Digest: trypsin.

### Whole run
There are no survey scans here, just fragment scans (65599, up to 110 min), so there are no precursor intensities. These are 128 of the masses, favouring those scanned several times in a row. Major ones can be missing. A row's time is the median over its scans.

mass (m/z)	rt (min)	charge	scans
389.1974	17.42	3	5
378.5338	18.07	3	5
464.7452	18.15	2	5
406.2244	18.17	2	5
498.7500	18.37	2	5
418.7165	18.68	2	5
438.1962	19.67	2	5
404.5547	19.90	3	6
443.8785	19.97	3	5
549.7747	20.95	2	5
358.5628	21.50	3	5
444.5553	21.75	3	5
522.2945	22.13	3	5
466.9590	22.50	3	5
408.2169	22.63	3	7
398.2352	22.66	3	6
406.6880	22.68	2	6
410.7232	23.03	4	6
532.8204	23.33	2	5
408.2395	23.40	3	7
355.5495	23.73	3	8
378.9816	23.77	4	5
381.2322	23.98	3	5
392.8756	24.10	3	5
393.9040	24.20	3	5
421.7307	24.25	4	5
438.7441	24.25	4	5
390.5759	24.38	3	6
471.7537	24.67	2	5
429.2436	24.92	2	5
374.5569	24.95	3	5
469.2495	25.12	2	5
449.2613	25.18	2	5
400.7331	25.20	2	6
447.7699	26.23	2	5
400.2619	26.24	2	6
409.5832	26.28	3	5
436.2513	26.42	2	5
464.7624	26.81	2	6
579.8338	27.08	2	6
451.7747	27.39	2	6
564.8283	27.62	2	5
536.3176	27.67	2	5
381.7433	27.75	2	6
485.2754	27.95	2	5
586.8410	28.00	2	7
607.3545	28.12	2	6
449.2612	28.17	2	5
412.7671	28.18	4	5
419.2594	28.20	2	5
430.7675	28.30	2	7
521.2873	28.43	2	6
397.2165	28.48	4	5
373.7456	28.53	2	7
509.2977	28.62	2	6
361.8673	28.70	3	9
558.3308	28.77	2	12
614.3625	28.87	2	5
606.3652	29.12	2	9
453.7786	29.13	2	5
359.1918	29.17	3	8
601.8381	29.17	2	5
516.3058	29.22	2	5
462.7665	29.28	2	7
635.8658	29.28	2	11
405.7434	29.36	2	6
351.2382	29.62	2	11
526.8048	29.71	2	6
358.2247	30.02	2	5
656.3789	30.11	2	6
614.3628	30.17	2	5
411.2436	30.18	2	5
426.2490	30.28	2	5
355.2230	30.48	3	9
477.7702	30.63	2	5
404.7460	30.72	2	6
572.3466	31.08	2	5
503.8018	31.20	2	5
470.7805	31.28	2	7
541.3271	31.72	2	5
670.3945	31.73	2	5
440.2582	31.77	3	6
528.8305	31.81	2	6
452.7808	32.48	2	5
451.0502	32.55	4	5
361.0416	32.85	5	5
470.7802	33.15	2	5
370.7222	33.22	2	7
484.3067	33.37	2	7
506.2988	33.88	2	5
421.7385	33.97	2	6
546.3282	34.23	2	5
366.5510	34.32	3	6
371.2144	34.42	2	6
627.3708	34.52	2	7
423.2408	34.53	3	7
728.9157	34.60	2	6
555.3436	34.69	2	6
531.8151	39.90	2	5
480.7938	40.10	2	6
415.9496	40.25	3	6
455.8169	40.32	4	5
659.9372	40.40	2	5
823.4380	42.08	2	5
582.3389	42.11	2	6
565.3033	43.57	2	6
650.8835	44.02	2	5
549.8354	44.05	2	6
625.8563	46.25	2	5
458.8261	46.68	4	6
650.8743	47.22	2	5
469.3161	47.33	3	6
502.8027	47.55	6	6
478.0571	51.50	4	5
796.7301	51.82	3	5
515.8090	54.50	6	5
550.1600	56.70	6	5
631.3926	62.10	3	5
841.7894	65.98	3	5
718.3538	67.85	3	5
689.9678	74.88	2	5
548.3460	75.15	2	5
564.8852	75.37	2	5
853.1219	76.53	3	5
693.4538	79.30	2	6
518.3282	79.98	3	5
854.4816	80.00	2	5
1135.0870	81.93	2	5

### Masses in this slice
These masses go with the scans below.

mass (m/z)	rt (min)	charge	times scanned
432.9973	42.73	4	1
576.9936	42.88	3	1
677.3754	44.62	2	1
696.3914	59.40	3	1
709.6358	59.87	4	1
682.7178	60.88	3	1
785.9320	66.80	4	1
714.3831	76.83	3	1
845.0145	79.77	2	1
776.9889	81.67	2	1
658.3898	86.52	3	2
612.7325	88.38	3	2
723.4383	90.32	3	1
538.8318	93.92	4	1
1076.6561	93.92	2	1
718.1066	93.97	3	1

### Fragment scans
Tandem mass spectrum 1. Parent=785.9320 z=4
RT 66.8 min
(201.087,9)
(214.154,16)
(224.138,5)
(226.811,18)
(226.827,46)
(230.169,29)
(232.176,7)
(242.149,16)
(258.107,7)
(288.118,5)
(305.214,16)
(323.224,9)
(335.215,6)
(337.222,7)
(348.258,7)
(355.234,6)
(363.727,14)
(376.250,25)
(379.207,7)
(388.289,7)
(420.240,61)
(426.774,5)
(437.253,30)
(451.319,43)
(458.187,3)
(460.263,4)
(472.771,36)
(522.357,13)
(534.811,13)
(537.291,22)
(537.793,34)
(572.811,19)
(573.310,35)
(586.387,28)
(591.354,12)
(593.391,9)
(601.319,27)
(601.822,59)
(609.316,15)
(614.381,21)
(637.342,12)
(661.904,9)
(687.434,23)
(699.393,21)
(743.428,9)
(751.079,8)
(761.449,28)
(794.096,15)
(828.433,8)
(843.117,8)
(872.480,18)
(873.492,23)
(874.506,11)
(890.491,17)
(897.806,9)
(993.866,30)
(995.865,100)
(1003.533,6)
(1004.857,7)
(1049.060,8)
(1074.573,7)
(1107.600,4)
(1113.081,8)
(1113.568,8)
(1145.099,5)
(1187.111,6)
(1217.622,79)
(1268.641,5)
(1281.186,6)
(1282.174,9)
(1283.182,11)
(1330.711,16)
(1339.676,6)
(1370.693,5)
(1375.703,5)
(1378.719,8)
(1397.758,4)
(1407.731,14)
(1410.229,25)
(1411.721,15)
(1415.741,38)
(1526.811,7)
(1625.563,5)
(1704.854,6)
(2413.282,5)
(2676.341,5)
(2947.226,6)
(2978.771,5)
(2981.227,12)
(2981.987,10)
Proposed peptides: {"[TMTpro]-N[Deamidated]K[TMTpro]SEITDEEYK[TMTpro]EFYK[TMTpro]": 0.99}
Marked peaks: 451.32 [y1+], 614.38 [y2+], 761.45 [y3+], 890.49 [y4+], 661.90 [y5++], 743.43 [y6++], 872.48 [y8++], 1145.10 [y13++], 420.24 [b1+], 426.77 [b2++], 534.81 [b4++], 591.35 [b5++], 699.39 [b7++], 1526.81 [b8+], 828.43 [b9++], 751.08 [b11+++], 794.10 [b12+++], 843.12 [b13+++], 305.21 [whole tag]

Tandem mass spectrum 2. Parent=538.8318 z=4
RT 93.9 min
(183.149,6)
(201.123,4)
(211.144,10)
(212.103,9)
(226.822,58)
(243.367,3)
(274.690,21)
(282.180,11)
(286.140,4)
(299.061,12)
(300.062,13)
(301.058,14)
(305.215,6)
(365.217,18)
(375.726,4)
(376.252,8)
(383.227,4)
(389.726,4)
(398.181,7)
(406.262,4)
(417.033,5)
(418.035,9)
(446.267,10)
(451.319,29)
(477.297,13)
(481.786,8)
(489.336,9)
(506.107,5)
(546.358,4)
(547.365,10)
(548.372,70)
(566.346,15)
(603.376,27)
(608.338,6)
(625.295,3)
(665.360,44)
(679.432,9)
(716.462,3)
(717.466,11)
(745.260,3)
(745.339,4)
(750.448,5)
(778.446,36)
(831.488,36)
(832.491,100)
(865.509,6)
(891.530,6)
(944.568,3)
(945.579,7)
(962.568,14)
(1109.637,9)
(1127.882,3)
Proposed peptides: {"[TMTpro]-TAMGILAFPLATLPK[TMTpro]": 0.99}
Marked peaks: 451.32 [y1+], 548.37 [y2+], 274.69 [y2++], 406.26 [b1+], 477.30 [b2+], 608.34 [b3+], 665.36 [b4+], 778.45 [b5+], 891.53 [b6+], 962.57 [b7+], 1109.64 [b8+], 865.51 [y14-NH3++], 750.45 [a5+], 282.18 [int PLA], 383.23 [int PLAT], 305.22 [whole tag]

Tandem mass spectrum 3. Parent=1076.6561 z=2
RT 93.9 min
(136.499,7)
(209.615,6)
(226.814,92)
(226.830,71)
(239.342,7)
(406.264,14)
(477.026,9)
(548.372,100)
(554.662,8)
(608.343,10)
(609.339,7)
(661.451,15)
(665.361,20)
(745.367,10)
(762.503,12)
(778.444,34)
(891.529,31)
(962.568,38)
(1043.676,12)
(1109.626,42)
The same neutral mass as scan 2, at another charge and at about the same time. Shared peaks include scan 2's b1+, b3+, b4+, b5+, b6+, b7+, b8+ and y2+.
Proposed peptides: {"[TMTpro]-TAMGILAFPLATLPK[TMTpro]": 0.99}
Marked peaks: 548.37 [y2+], 661.45 [y3+], 762.50 [y4+], 1043.68 [y7+], 406.26 [b1+], 608.34 [b3+], 665.36 [b4+], 778.44 [b5+], 891.53 [b6+], 962.57 [b7+], 1109.63 [b8+]

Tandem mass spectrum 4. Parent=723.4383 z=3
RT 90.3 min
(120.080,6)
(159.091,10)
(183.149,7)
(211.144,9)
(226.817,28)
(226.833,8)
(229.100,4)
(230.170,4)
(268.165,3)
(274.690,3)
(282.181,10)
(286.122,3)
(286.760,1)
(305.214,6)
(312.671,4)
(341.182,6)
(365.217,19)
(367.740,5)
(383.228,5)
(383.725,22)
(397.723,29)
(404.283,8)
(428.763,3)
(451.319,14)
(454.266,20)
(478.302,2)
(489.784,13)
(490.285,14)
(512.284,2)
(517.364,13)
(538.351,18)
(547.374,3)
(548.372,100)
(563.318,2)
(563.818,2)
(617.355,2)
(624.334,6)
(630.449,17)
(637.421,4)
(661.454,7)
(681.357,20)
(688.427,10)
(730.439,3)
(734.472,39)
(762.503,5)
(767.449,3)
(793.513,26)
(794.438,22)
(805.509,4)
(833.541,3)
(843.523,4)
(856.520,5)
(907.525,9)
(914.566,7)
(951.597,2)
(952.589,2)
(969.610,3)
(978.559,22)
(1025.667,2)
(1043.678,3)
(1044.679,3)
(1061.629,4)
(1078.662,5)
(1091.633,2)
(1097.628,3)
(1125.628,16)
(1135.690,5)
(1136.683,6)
Against scan 2, the neutral mass is about 15.99 Da heavier. Recurring here: scan 2's y1+, y2+ and y2++. Moved by the same mass: scan 2's b3+ to 624.33, b4+ to 681.36, b5+ to 794.44, b6+ to 907.53, b7+ to 978.56.
Proposed peptides: {"[TMTpro]-TAM[Oxidation]GILAFPLATLPK[TMTpro]": 0.99}
Marked peaks: 451.32 [y1+], 548.37 [y2+], 274.69 [y2++], 661.45 [y3+], 762.50 [y4+], 833.54 [y5+], 1043.68 [y7+], 624.33 [b3+], 681.36 [b4+], 794.44 [b5+], 907.53 [b6+], 978.56 [b7+], 1125.63 [b8+], 1025.67 [y7-H2O+], 617.36 [b4-CH4SO+], 730.44 [b5-CH4SO+], 843.52 [b6-CH4SO+], 914.57 [b7-CH4SO+], 1061.63 [b8-CH4SO+], 1097.63 [a8+], 282.18 [int PLA], 383.23 [int PLAT], 120.08 [immonium F], 305.21 [whole tag], 1044.68 [y7+ isotope]

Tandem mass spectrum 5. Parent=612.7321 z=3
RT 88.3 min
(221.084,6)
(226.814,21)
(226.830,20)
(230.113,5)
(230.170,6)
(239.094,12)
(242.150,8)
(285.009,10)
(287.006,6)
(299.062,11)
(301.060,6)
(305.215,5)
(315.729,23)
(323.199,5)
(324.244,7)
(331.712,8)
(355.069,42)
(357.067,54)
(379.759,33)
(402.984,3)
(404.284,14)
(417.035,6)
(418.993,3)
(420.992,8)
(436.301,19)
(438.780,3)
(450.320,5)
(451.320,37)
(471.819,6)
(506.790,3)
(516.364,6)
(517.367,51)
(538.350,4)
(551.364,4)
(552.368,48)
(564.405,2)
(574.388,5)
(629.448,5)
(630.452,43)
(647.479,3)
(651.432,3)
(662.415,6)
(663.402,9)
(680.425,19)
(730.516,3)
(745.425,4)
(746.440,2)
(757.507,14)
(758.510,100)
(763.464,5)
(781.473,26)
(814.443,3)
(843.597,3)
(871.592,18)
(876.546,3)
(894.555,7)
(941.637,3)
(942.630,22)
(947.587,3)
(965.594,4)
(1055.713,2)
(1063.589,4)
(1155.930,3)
Proposed peptides: {"[TMTpro]-VLLQLALTQTK[TMTpro]": 0.99}
Marked peaks: 451.32 [y1+], 552.37 [y2+], 680.43 [y3+], 781.47 [y4+], 894.56 [y5+], 965.59 [y6+], 404.28 [b1+], 517.37 [b2+], 630.45 [b3+], 758.51 [b4+], 871.59 [b5+], 942.63 [b6+], 1055.71 [b7+], 662.42 [y3-H2O+], 663.40 [y3-NH3+], 331.71 [y3-H2O++], 763.46 [y4-H2O+], 876.55 [y5-H2O+], 438.78 [y5-H2O++], 947.59 [y6-H2O+], 730.52 [a4+], 843.60 [a5+], 230.11 [int TQ], 242.15 [int LQ], 305.22 [whole tag]

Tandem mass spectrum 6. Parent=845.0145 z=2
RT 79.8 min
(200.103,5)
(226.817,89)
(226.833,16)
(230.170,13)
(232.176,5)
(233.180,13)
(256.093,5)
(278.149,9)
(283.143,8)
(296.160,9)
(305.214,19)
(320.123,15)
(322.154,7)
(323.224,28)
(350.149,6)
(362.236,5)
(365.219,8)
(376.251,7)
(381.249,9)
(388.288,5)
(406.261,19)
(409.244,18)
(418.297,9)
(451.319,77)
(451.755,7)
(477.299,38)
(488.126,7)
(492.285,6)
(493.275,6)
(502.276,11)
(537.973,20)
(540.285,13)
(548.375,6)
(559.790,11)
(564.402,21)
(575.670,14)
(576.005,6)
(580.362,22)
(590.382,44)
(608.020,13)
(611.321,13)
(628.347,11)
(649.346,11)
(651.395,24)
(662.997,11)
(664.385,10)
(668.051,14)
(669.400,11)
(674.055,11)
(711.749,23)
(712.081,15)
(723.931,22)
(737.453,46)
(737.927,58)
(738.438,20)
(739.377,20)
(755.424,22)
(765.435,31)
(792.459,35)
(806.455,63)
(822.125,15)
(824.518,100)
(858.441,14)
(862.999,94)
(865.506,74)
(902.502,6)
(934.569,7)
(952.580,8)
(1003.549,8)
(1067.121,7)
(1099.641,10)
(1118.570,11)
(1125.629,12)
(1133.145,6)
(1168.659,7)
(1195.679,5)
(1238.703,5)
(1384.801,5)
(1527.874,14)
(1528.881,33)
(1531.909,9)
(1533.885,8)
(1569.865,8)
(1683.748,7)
Proposed peptides: {"[TMTpro]-TALFQPYIK[TMTpro]": 0.99}
Marked peaks: 451.32 [y1+], 564.40 [y2+], 824.52 [y4+], 952.58 [y5+], 1099.64 [y6+], 406.26 [b1+], 477.30 [b2+], 590.38 [b3+], 737.45 [b4+], 865.51 [b5+], 1125.63 [b7+], 1238.70 [b8+], 305.21 [whole tag]

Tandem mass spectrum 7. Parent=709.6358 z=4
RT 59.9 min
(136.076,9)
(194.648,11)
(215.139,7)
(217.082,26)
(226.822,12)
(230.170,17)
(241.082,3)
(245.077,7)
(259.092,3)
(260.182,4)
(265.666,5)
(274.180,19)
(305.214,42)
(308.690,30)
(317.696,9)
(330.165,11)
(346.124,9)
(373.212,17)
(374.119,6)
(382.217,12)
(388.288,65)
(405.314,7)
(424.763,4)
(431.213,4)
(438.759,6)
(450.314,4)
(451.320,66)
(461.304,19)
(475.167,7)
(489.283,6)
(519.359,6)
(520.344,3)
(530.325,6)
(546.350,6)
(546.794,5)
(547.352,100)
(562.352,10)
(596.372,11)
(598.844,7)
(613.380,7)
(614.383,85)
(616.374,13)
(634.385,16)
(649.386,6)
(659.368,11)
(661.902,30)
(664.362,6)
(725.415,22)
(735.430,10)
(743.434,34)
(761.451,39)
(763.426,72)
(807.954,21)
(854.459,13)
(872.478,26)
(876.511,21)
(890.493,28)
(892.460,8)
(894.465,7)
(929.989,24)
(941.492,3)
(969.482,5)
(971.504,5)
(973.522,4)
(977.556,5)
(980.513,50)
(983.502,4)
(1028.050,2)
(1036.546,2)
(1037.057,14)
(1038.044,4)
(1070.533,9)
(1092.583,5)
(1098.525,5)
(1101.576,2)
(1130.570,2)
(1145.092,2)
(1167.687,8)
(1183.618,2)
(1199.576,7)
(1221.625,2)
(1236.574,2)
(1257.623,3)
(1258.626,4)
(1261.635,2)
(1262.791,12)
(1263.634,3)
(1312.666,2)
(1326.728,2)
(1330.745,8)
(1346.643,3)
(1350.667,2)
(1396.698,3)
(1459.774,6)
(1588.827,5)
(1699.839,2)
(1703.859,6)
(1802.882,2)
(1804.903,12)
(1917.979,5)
Relative to scan 1, this peptide measures about 305.18 Da lighter. Shared peaks include that scan's y1+, y2+, y3+, y4+, y5++, y6++, y8++ and y13++. Moved by the same mass, divided by the ion's charge: scan 1's b2++ to 274.18, b4++ to 382.22, b5++ to 438.76, b7++ to 546.79, b8+ to 1221.63.
Proposed peptides: {"NK[TMTpro]SEITDEEYK[TMTpro]EFYK[TMTpro]": 0.99}
Marked peaks: 451.32 [y1+], 614.38 [y2+], 761.45 [y3+], 890.49 [y4+], 661.90 [y5++], 743.43 [y6++], 807.95 [y7++], 872.48 [y8++], 929.99 [y9++], 980.51 [y10++], 1037.06 [y11++], 1101.58 [y12++], 1145.09 [y13++], 547.35 [b2+], 274.18 [b2++], 634.39 [b3+], 317.70 [b3++], 763.43 [b4+], 382.22 [b4++], 876.51 [b5+], 438.76 [b5++], 977.56 [b6+], 489.28 [b6++], 1092.58 [b7+], 546.79 [b7++], 1221.63 [b8+], 1350.67 [b9+], 973.52 [b11++], 1038.04 [b12++], 596.37 [y2-H2O+], 971.50 [y10-H2O++], 1028.05 [y11-H2O++], 530.33 [b2-NH3+], 265.67 [b2-NH3++], 616.37 [b3-H2O+], 308.69 [b3-H2O++], 373.21 [b4-H2O++], 519.36 [a2+], 735.43 [a4+], 215.14 [int IT], 217.08 [int SE], 241.08 [int EE-H2O], 245.08 [int DE], 259.09 [int EE], 330.17 [int SEI], 346.12 [int TDE], 374.12 [int DEE], 431.21 [int SEIT], 475.17 [int TDEE], 520.34 [int K[TMTpro]S], 562.35 [int K[TMTpro]E], 649.39 [int K[TMTpro]SE], 725.42 [int EYK[TMTpro]], 854.46 [int EEYK[TMTpro]], 136.08 [immonium Y], 305.21 [whole tag]

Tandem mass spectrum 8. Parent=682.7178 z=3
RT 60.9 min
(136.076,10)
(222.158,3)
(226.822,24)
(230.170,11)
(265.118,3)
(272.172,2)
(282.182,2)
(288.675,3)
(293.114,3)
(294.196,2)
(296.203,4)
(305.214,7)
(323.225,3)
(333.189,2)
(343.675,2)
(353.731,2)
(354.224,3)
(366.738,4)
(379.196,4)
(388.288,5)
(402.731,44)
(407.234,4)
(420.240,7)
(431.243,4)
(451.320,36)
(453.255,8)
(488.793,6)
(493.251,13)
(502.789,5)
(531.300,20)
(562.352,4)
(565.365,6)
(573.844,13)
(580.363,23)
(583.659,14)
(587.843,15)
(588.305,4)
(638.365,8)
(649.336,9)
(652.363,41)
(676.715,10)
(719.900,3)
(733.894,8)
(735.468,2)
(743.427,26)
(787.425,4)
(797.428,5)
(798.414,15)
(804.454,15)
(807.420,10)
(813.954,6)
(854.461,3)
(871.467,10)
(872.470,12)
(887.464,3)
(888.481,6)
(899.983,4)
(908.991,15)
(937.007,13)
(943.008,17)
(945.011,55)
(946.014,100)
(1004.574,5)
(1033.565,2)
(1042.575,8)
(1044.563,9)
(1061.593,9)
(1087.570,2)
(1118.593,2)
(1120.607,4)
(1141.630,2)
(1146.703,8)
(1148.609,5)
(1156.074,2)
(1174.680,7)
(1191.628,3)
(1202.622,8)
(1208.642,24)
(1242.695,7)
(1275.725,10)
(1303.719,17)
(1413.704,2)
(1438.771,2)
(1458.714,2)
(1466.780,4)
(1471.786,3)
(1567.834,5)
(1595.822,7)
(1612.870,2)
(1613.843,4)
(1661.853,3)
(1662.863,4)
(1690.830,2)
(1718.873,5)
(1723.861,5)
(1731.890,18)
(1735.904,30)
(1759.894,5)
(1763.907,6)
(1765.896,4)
Proposed peptides: {"[TMTpro]-DRLDTVGLEYEK[TMTpro]": 0.99}
Marked peaks: 451.32 [y1+], 580.36 [y2+], 743.43 [y3+], 872.47 [y4+], 1042.58 [y6+], 1242.70 [y8+], 813.95 [y11++], 420.24 [b1+], 288.68 [b2++], 804.45 [b4+], 402.73 [b4++], 453.26 [b5++], 1004.57 [b6+], 502.79 [b6++], 1061.59 [b7+], 531.30 [b7++], 1174.68 [b8+], 587.84 [b8++], 1303.72 [b9+], 652.36 [b9++], 1466.78 [b10+], 733.89 [b10++], 1595.82 [b11+], 798.41 [b11++], 562.35 [y2-H2O+], 854.46 [y4-H2O+], 787.43 [b4-NH3+], 888.48 [b5-NH3+], 1044.56 [b7-NH3+], 1275.73 [a9+], 1567.83 [a11+], 676.72 [p-H2O+++], 265.12 [int EY-CO], 293.11 [int EY], 136.08 [immonium Y], 305.21 [whole tag]

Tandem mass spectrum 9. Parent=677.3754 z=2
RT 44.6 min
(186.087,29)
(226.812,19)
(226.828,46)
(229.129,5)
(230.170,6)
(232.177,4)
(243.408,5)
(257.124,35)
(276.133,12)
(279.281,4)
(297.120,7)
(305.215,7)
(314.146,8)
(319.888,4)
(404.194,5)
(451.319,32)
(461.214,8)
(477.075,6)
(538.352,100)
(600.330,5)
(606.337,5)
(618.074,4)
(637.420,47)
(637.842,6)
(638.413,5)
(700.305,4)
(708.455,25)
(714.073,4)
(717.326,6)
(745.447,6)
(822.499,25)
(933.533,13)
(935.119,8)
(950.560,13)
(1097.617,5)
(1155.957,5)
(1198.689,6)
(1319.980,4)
Proposed peptides: {"NAAFQNAVSK[TMTpro]": 0.99}
Marked peaks: 451.32 [y1+], 538.35 [y2+], 637.42 [y3+], 708.46 [y4+], 822.50 [y5+], 950.56 [y6+], 1097.62 [y7+], 186.09 [b2+], 257.12 [b3+], 404.19 [b4+], 717.33 [b7+], 933.53 [y6-NH3+], 700.31 [b7-NH3+], 229.13 [a3+], 276.13 [int FQ], 314.15 [int QNA], 461.21 [int AFQN], 305.22 [whole tag]

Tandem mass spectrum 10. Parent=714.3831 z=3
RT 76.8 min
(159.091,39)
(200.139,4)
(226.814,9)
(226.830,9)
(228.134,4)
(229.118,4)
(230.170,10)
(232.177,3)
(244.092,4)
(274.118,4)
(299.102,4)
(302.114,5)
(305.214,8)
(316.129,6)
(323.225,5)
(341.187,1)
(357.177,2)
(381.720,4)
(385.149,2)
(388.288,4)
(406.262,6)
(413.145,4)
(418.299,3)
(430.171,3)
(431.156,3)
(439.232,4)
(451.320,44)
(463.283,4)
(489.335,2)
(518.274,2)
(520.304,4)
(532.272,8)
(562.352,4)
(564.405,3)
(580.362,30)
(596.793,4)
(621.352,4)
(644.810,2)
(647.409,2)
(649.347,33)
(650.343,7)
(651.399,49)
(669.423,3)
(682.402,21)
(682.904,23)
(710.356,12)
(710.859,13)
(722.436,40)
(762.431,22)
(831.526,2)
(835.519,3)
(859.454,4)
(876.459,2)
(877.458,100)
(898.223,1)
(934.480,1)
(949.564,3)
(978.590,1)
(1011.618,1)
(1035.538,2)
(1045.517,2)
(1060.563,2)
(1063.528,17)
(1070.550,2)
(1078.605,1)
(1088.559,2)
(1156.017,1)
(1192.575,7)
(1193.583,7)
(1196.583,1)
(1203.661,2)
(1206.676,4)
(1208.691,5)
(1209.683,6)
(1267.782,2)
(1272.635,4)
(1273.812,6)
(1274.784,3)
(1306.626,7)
Proposed peptides: {"[TMTpro]-TGGELDWENLAAEK[TMTpro]": 0.99}
Marked peaks: 451.32 [y1+], 580.36 [y2+], 651.40 [y3+], 722.44 [y4+], 835.52 [y5+], 949.56 [y6+], 1078.61 [y7+], 406.26 [b1+], 463.28 [b2+], 520.30 [b3+], 649.35 [b4+], 762.43 [b5+], 877.46 [b6+], 1063.53 [b7+], 1192.58 [b8+], 1306.63 [b9+], 562.35 [y2-H2O+], 859.45 [b6-H2O+], 1045.52 [b7-H2O+], 621.35 [a4+], 1035.54 [a7+], 200.14 [int NL-CO], 228.13 [int NL], 229.12 [int LD], 244.09 [int EN], 274.12 [int DW-CO], 302.11 [int DW], 316.13 [int WE], 357.18 [int ENL], 413.15 [int DWE-H2O], 430.17 [int WEN], 431.16 [int DWE], 159.09 [immonium W], 305.21 [whole tag], 1193.58 [b8+ isotope]

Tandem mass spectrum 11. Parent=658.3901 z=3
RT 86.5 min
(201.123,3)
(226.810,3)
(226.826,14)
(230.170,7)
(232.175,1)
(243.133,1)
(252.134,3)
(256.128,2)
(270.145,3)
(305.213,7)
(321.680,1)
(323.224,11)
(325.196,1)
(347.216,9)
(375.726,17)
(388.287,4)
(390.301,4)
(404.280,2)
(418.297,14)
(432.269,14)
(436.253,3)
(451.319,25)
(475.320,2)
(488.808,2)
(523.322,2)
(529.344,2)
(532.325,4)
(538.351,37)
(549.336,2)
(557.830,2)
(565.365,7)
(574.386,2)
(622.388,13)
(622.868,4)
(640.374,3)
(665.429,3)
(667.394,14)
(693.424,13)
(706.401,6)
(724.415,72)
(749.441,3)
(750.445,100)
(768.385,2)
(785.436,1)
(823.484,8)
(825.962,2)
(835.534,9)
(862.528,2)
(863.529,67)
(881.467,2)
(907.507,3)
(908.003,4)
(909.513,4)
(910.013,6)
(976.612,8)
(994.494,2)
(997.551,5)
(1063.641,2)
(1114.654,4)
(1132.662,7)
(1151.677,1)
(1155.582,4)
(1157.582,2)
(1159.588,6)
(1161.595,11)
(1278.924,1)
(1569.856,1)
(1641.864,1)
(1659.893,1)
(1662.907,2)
Proposed peptides: {"[TMTpro]-IFGAGLLSSVGESK[TMTpro]": 0.99}
Marked peaks: 451.32 [y1+], 538.35 [y2+], 667.39 [y3+], 724.42 [y4+], 823.48 [y5+], 997.55 [y7+], 418.30 [b1+], 565.37 [b2+], 622.39 [b3+], 693.42 [b4+], 750.45 [b5+], 863.53 [b6+], 976.61 [b7+], 1063.64 [b8+], 325.20 [y3-H2O++], 706.40 [y4-H2O+], 1132.66 [b9-H2O+], 390.30 [a1+], 665.43 [a4+], 835.53 [a6+], 201.12 [int LS], 305.21 [whole tag]

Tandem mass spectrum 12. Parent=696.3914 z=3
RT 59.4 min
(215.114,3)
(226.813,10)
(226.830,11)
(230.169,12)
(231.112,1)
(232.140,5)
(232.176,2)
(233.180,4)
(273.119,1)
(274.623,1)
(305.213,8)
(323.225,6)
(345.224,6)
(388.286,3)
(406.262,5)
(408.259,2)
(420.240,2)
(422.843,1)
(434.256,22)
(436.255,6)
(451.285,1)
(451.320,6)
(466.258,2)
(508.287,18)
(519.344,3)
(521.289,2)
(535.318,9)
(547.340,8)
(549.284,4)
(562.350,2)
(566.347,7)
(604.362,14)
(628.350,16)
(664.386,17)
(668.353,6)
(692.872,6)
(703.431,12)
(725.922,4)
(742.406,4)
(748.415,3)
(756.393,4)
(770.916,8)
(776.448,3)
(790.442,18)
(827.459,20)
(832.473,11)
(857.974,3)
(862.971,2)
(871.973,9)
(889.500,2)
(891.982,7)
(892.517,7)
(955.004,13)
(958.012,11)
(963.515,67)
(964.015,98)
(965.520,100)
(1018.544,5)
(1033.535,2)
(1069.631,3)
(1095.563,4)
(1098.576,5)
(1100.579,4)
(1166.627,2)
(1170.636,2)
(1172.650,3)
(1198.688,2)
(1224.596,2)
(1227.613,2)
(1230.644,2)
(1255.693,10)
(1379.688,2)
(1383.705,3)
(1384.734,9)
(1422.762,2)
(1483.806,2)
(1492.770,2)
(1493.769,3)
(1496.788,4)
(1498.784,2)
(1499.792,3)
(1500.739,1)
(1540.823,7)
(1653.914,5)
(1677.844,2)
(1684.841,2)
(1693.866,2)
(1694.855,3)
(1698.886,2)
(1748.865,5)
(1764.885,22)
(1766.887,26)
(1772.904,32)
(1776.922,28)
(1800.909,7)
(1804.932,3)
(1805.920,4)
Proposed peptides: {"[TMTpro]-ELGVEGEK[TMTpro]EYLGR": 0.99}
Marked peaks: 232.14 [y2+], 345.22 [y3+], 508.29 [y4+], 1069.63 [y6+], 535.32 [y6++], 1255.69 [y8+], 628.35 [y8++], 1384.73 [y9+], 692.87 [y9++], 1483.81 [y10+], 742.41 [y10++], 1540.82 [y11+], 770.92 [y11++], 1653.91 [y12+], 827.46 [y12++], 434.26 [b1+], 547.34 [b2+], 604.36 [b3+], 703.43 [b4+], 832.47 [b5+], 889.50 [b6+], 1018.54 [b7+], 725.92 [b8++], 790.44 [b9++], 871.97 [b10++], 215.11 [y2-NH3+], 862.97 [b10-H2O++], 406.26 [a1+], 519.34 [a2+], 748.42 [int EGEK[TMTpro]], 305.21 [whole tag]

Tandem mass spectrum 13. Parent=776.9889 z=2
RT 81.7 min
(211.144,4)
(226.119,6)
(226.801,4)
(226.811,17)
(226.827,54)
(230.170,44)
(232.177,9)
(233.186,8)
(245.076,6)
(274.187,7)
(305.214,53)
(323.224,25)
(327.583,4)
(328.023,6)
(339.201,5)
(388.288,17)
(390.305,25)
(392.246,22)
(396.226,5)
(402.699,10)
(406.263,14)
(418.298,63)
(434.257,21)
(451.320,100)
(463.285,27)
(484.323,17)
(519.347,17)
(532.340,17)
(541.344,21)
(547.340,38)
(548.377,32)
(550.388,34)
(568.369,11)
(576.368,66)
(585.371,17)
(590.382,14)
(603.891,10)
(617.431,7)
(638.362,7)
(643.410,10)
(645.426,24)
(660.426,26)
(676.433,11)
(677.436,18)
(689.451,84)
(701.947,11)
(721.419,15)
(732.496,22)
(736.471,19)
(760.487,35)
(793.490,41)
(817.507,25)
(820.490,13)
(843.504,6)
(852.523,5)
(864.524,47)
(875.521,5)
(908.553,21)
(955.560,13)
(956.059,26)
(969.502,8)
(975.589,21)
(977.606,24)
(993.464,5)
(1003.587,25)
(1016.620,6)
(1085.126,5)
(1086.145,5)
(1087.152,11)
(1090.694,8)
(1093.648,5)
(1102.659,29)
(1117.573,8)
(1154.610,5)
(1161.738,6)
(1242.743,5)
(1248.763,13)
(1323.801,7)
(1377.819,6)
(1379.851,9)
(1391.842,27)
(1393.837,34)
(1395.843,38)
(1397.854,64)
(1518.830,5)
Proposed peptides: {"[TMTpro]-SALIAGWVK[TMTpro]": 0.99}
Marked peaks: 451.32 [y1+], 550.39 [y2+], 736.47 [y3+], 793.49 [y4+], 864.52 [y5+], 977.61 [y6+], 1090.69 [y7+], 1161.74 [y8+], 392.25 [b1+], 463.29 [b2+], 576.37 [b3+], 689.45 [b4+], 760.49 [b5+], 817.51 [b6+], 1003.59 [b7+], 1102.66 [b8+], 548.38 [a3+], 732.50 [a5+], 975.59 [a7+], 305.21 [whole tag]

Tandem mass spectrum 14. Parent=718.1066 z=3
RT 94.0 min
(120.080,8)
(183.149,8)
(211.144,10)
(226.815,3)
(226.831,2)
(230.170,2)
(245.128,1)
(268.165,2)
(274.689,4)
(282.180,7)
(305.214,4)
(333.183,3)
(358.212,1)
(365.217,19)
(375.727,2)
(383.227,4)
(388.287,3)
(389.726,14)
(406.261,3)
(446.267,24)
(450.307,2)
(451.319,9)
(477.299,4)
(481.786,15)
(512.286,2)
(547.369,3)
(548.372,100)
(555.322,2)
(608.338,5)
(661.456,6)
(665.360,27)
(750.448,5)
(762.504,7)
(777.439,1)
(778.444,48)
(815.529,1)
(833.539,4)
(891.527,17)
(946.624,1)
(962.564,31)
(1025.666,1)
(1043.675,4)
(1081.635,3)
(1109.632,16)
The same neutral mass as scan 2, at another charge and at about the same time. Recurring here: that scan's b4+, b5+, b6+, b7+, b8+, y1+, y2+ and y2++.
Proposed peptides: {"[TMTpro]-TAMGILAFPLATLPK[TMTpro]": 0.99}
Marked peaks: 451.32 [y1+], 548.37 [y2+], 274.69 [y2++], 661.46 [y3+], 762.50 [y4+], 833.54 [y5+], 946.62 [y6+], 1043.68 [y7+], 406.26 [b1+], 477.30 [b2+], 608.34 [b3+], 665.36 [b4+], 778.44 [b5+], 891.53 [b6+], 962.56 [b7+], 1109.63 [b8+], 815.53 [y5-H2O+], 1025.67 [y7-H2O+], 750.45 [a5+], 1081.64 [a8+], 183.15 [int PL-CO], 211.14 [int PL], 245.13 [int FP], 282.18 [int PLA], 358.21 [int FPL], 383.23 [int PLAT], 120.08 [immonium F], 305.21 [whole tag]

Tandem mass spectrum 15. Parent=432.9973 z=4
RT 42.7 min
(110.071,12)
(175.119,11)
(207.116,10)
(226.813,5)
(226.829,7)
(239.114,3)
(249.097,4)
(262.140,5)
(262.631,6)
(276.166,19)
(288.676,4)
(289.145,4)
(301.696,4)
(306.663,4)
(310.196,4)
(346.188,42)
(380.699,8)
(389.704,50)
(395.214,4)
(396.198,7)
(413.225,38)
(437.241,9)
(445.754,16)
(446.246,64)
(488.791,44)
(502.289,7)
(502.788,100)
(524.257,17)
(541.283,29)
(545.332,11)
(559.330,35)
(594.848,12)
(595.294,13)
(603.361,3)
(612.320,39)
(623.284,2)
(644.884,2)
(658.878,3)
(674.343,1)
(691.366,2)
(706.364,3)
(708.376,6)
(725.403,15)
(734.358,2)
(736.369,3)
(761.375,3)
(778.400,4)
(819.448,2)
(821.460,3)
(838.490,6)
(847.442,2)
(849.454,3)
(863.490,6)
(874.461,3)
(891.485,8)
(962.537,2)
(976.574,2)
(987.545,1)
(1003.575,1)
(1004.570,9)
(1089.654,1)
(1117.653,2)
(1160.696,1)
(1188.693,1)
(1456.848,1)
Proposed peptides: {"[TMTpro]-RDDSILLAQHTR": 0.99}
Marked peaks: 175.12 [y1+], 276.17 [y2+], 413.23 [y3+], 207.12 [y3++], 541.28 [y4+], 612.32 [y5+], 306.66 [y5++], 725.40 [y6+], 838.49 [y7+], 288.68 [b2++], 691.37 [b3+], 346.19 [b3++], 778.40 [b4+], 389.70 [b4++], 891.49 [b5+], 446.25 [b5++], 1004.57 [b6+], 502.79 [b6++], 1117.65 [b7+], 559.33 [b7++], 1188.69 [b8+], 594.85 [b8++], 658.88 [b9++], 395.21 [y3-H2O+], 396.20 [y3-NH3+], 524.26 [y4-NH3+], 262.14 [y4-H2O++], 262.63 [y4-NH3++], 595.29 [y5-NH3+], 708.38 [y6-NH3+], 821.46 [y7-NH3+], 674.34 [b3-NH3+], 761.38 [b4-NH3+], 380.70 [b4-H2O++], 874.46 [b5-NH3+], 437.24 [b5-H2O++], 987.55 [b6-NH3+], 863.49 [a5+], 976.57 [a6+], 1089.65 [a7+], 1160.70 [a8+], 239.11 [int HT], 110.07 [immonium H]

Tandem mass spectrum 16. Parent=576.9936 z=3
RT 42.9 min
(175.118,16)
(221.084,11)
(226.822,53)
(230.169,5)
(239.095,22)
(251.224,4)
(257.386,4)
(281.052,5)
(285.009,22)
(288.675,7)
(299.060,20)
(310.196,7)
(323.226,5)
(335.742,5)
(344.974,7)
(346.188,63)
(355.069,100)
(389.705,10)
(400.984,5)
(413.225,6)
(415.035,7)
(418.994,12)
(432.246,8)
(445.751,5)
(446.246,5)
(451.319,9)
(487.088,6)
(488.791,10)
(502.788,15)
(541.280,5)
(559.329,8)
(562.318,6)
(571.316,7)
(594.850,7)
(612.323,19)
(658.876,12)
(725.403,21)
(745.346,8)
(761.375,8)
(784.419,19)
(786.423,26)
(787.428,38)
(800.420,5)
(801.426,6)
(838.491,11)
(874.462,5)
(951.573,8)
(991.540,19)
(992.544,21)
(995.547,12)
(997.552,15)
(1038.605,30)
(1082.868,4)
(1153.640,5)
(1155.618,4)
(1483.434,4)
The same neutral mass as scan 15, in a different charge state and at about the same time. Recurring here: that scan's b8++, b9++, y1+, y3+, y4+, y5+, y6+ and y7+.
Proposed peptides: {"[TMTpro]-RDDSILLAQHTR": 0.99}
Marked peaks: 175.12 [y1+], 413.23 [y3+], 541.28 [y4+], 612.32 [y5+], 725.40 [y6+], 838.49 [y7+], 951.57 [y8+], 1038.61 [y9+], 1153.64 [y10+], 288.68 [b2++], 346.19 [b3++], 389.71 [b4++], 446.25 [b5++], 502.79 [b6++], 559.33 [b7++], 594.85 [b8++], 658.88 [b9++], 761.38 [b4-NH3+], 874.46 [b5-NH3+], 571.32 [p-NH3+++]

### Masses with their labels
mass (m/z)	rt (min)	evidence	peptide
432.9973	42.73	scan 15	[TMTpro]-RDDSILLAQHTR
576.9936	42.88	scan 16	[TMTpro]-RDDSILLAQHTR
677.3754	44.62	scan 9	NAAFQNAVSK[TMTpro]
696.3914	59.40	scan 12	[TMTpro]-ELGVEGEK[TMTpro]EYLGR
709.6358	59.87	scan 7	NK[TMTpro]SEITDEEYK[TMTpro]EFYK[TMTpro]
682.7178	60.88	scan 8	[TMTpro]-DRLDTVGLEYEK[TMTpro]
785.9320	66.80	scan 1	[TMTpro]-N[Deamidated]K[TMTpro]SEITDEEYK[TMTpro]EFYK[TMTpro]
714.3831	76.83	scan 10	[TMTpro]-TGGELDWENLAAEK[TMTpro]
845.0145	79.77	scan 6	[TMTpro]-TALFQPYIK[TMTpro]
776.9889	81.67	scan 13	[TMTpro]-SALIAGWVK[TMTpro]
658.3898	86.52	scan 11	[TMTpro]-IFGAGLLSSVGESK[TMTpro]
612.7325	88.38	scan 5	[TMTpro]-VLLQLALTQTK[TMTpro]
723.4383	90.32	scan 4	[TMTpro]-TAM[Oxidation]GILAFPLATLPK[TMTpro]
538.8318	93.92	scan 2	[TMTpro]-TAMGILAFPLATLPK[TMTpro]
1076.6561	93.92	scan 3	[TMTpro]-TAMGILAFPLATLPK[TMTpro]
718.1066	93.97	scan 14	[TMTpro]-TAMGILAFPLATLPK[TMTpro]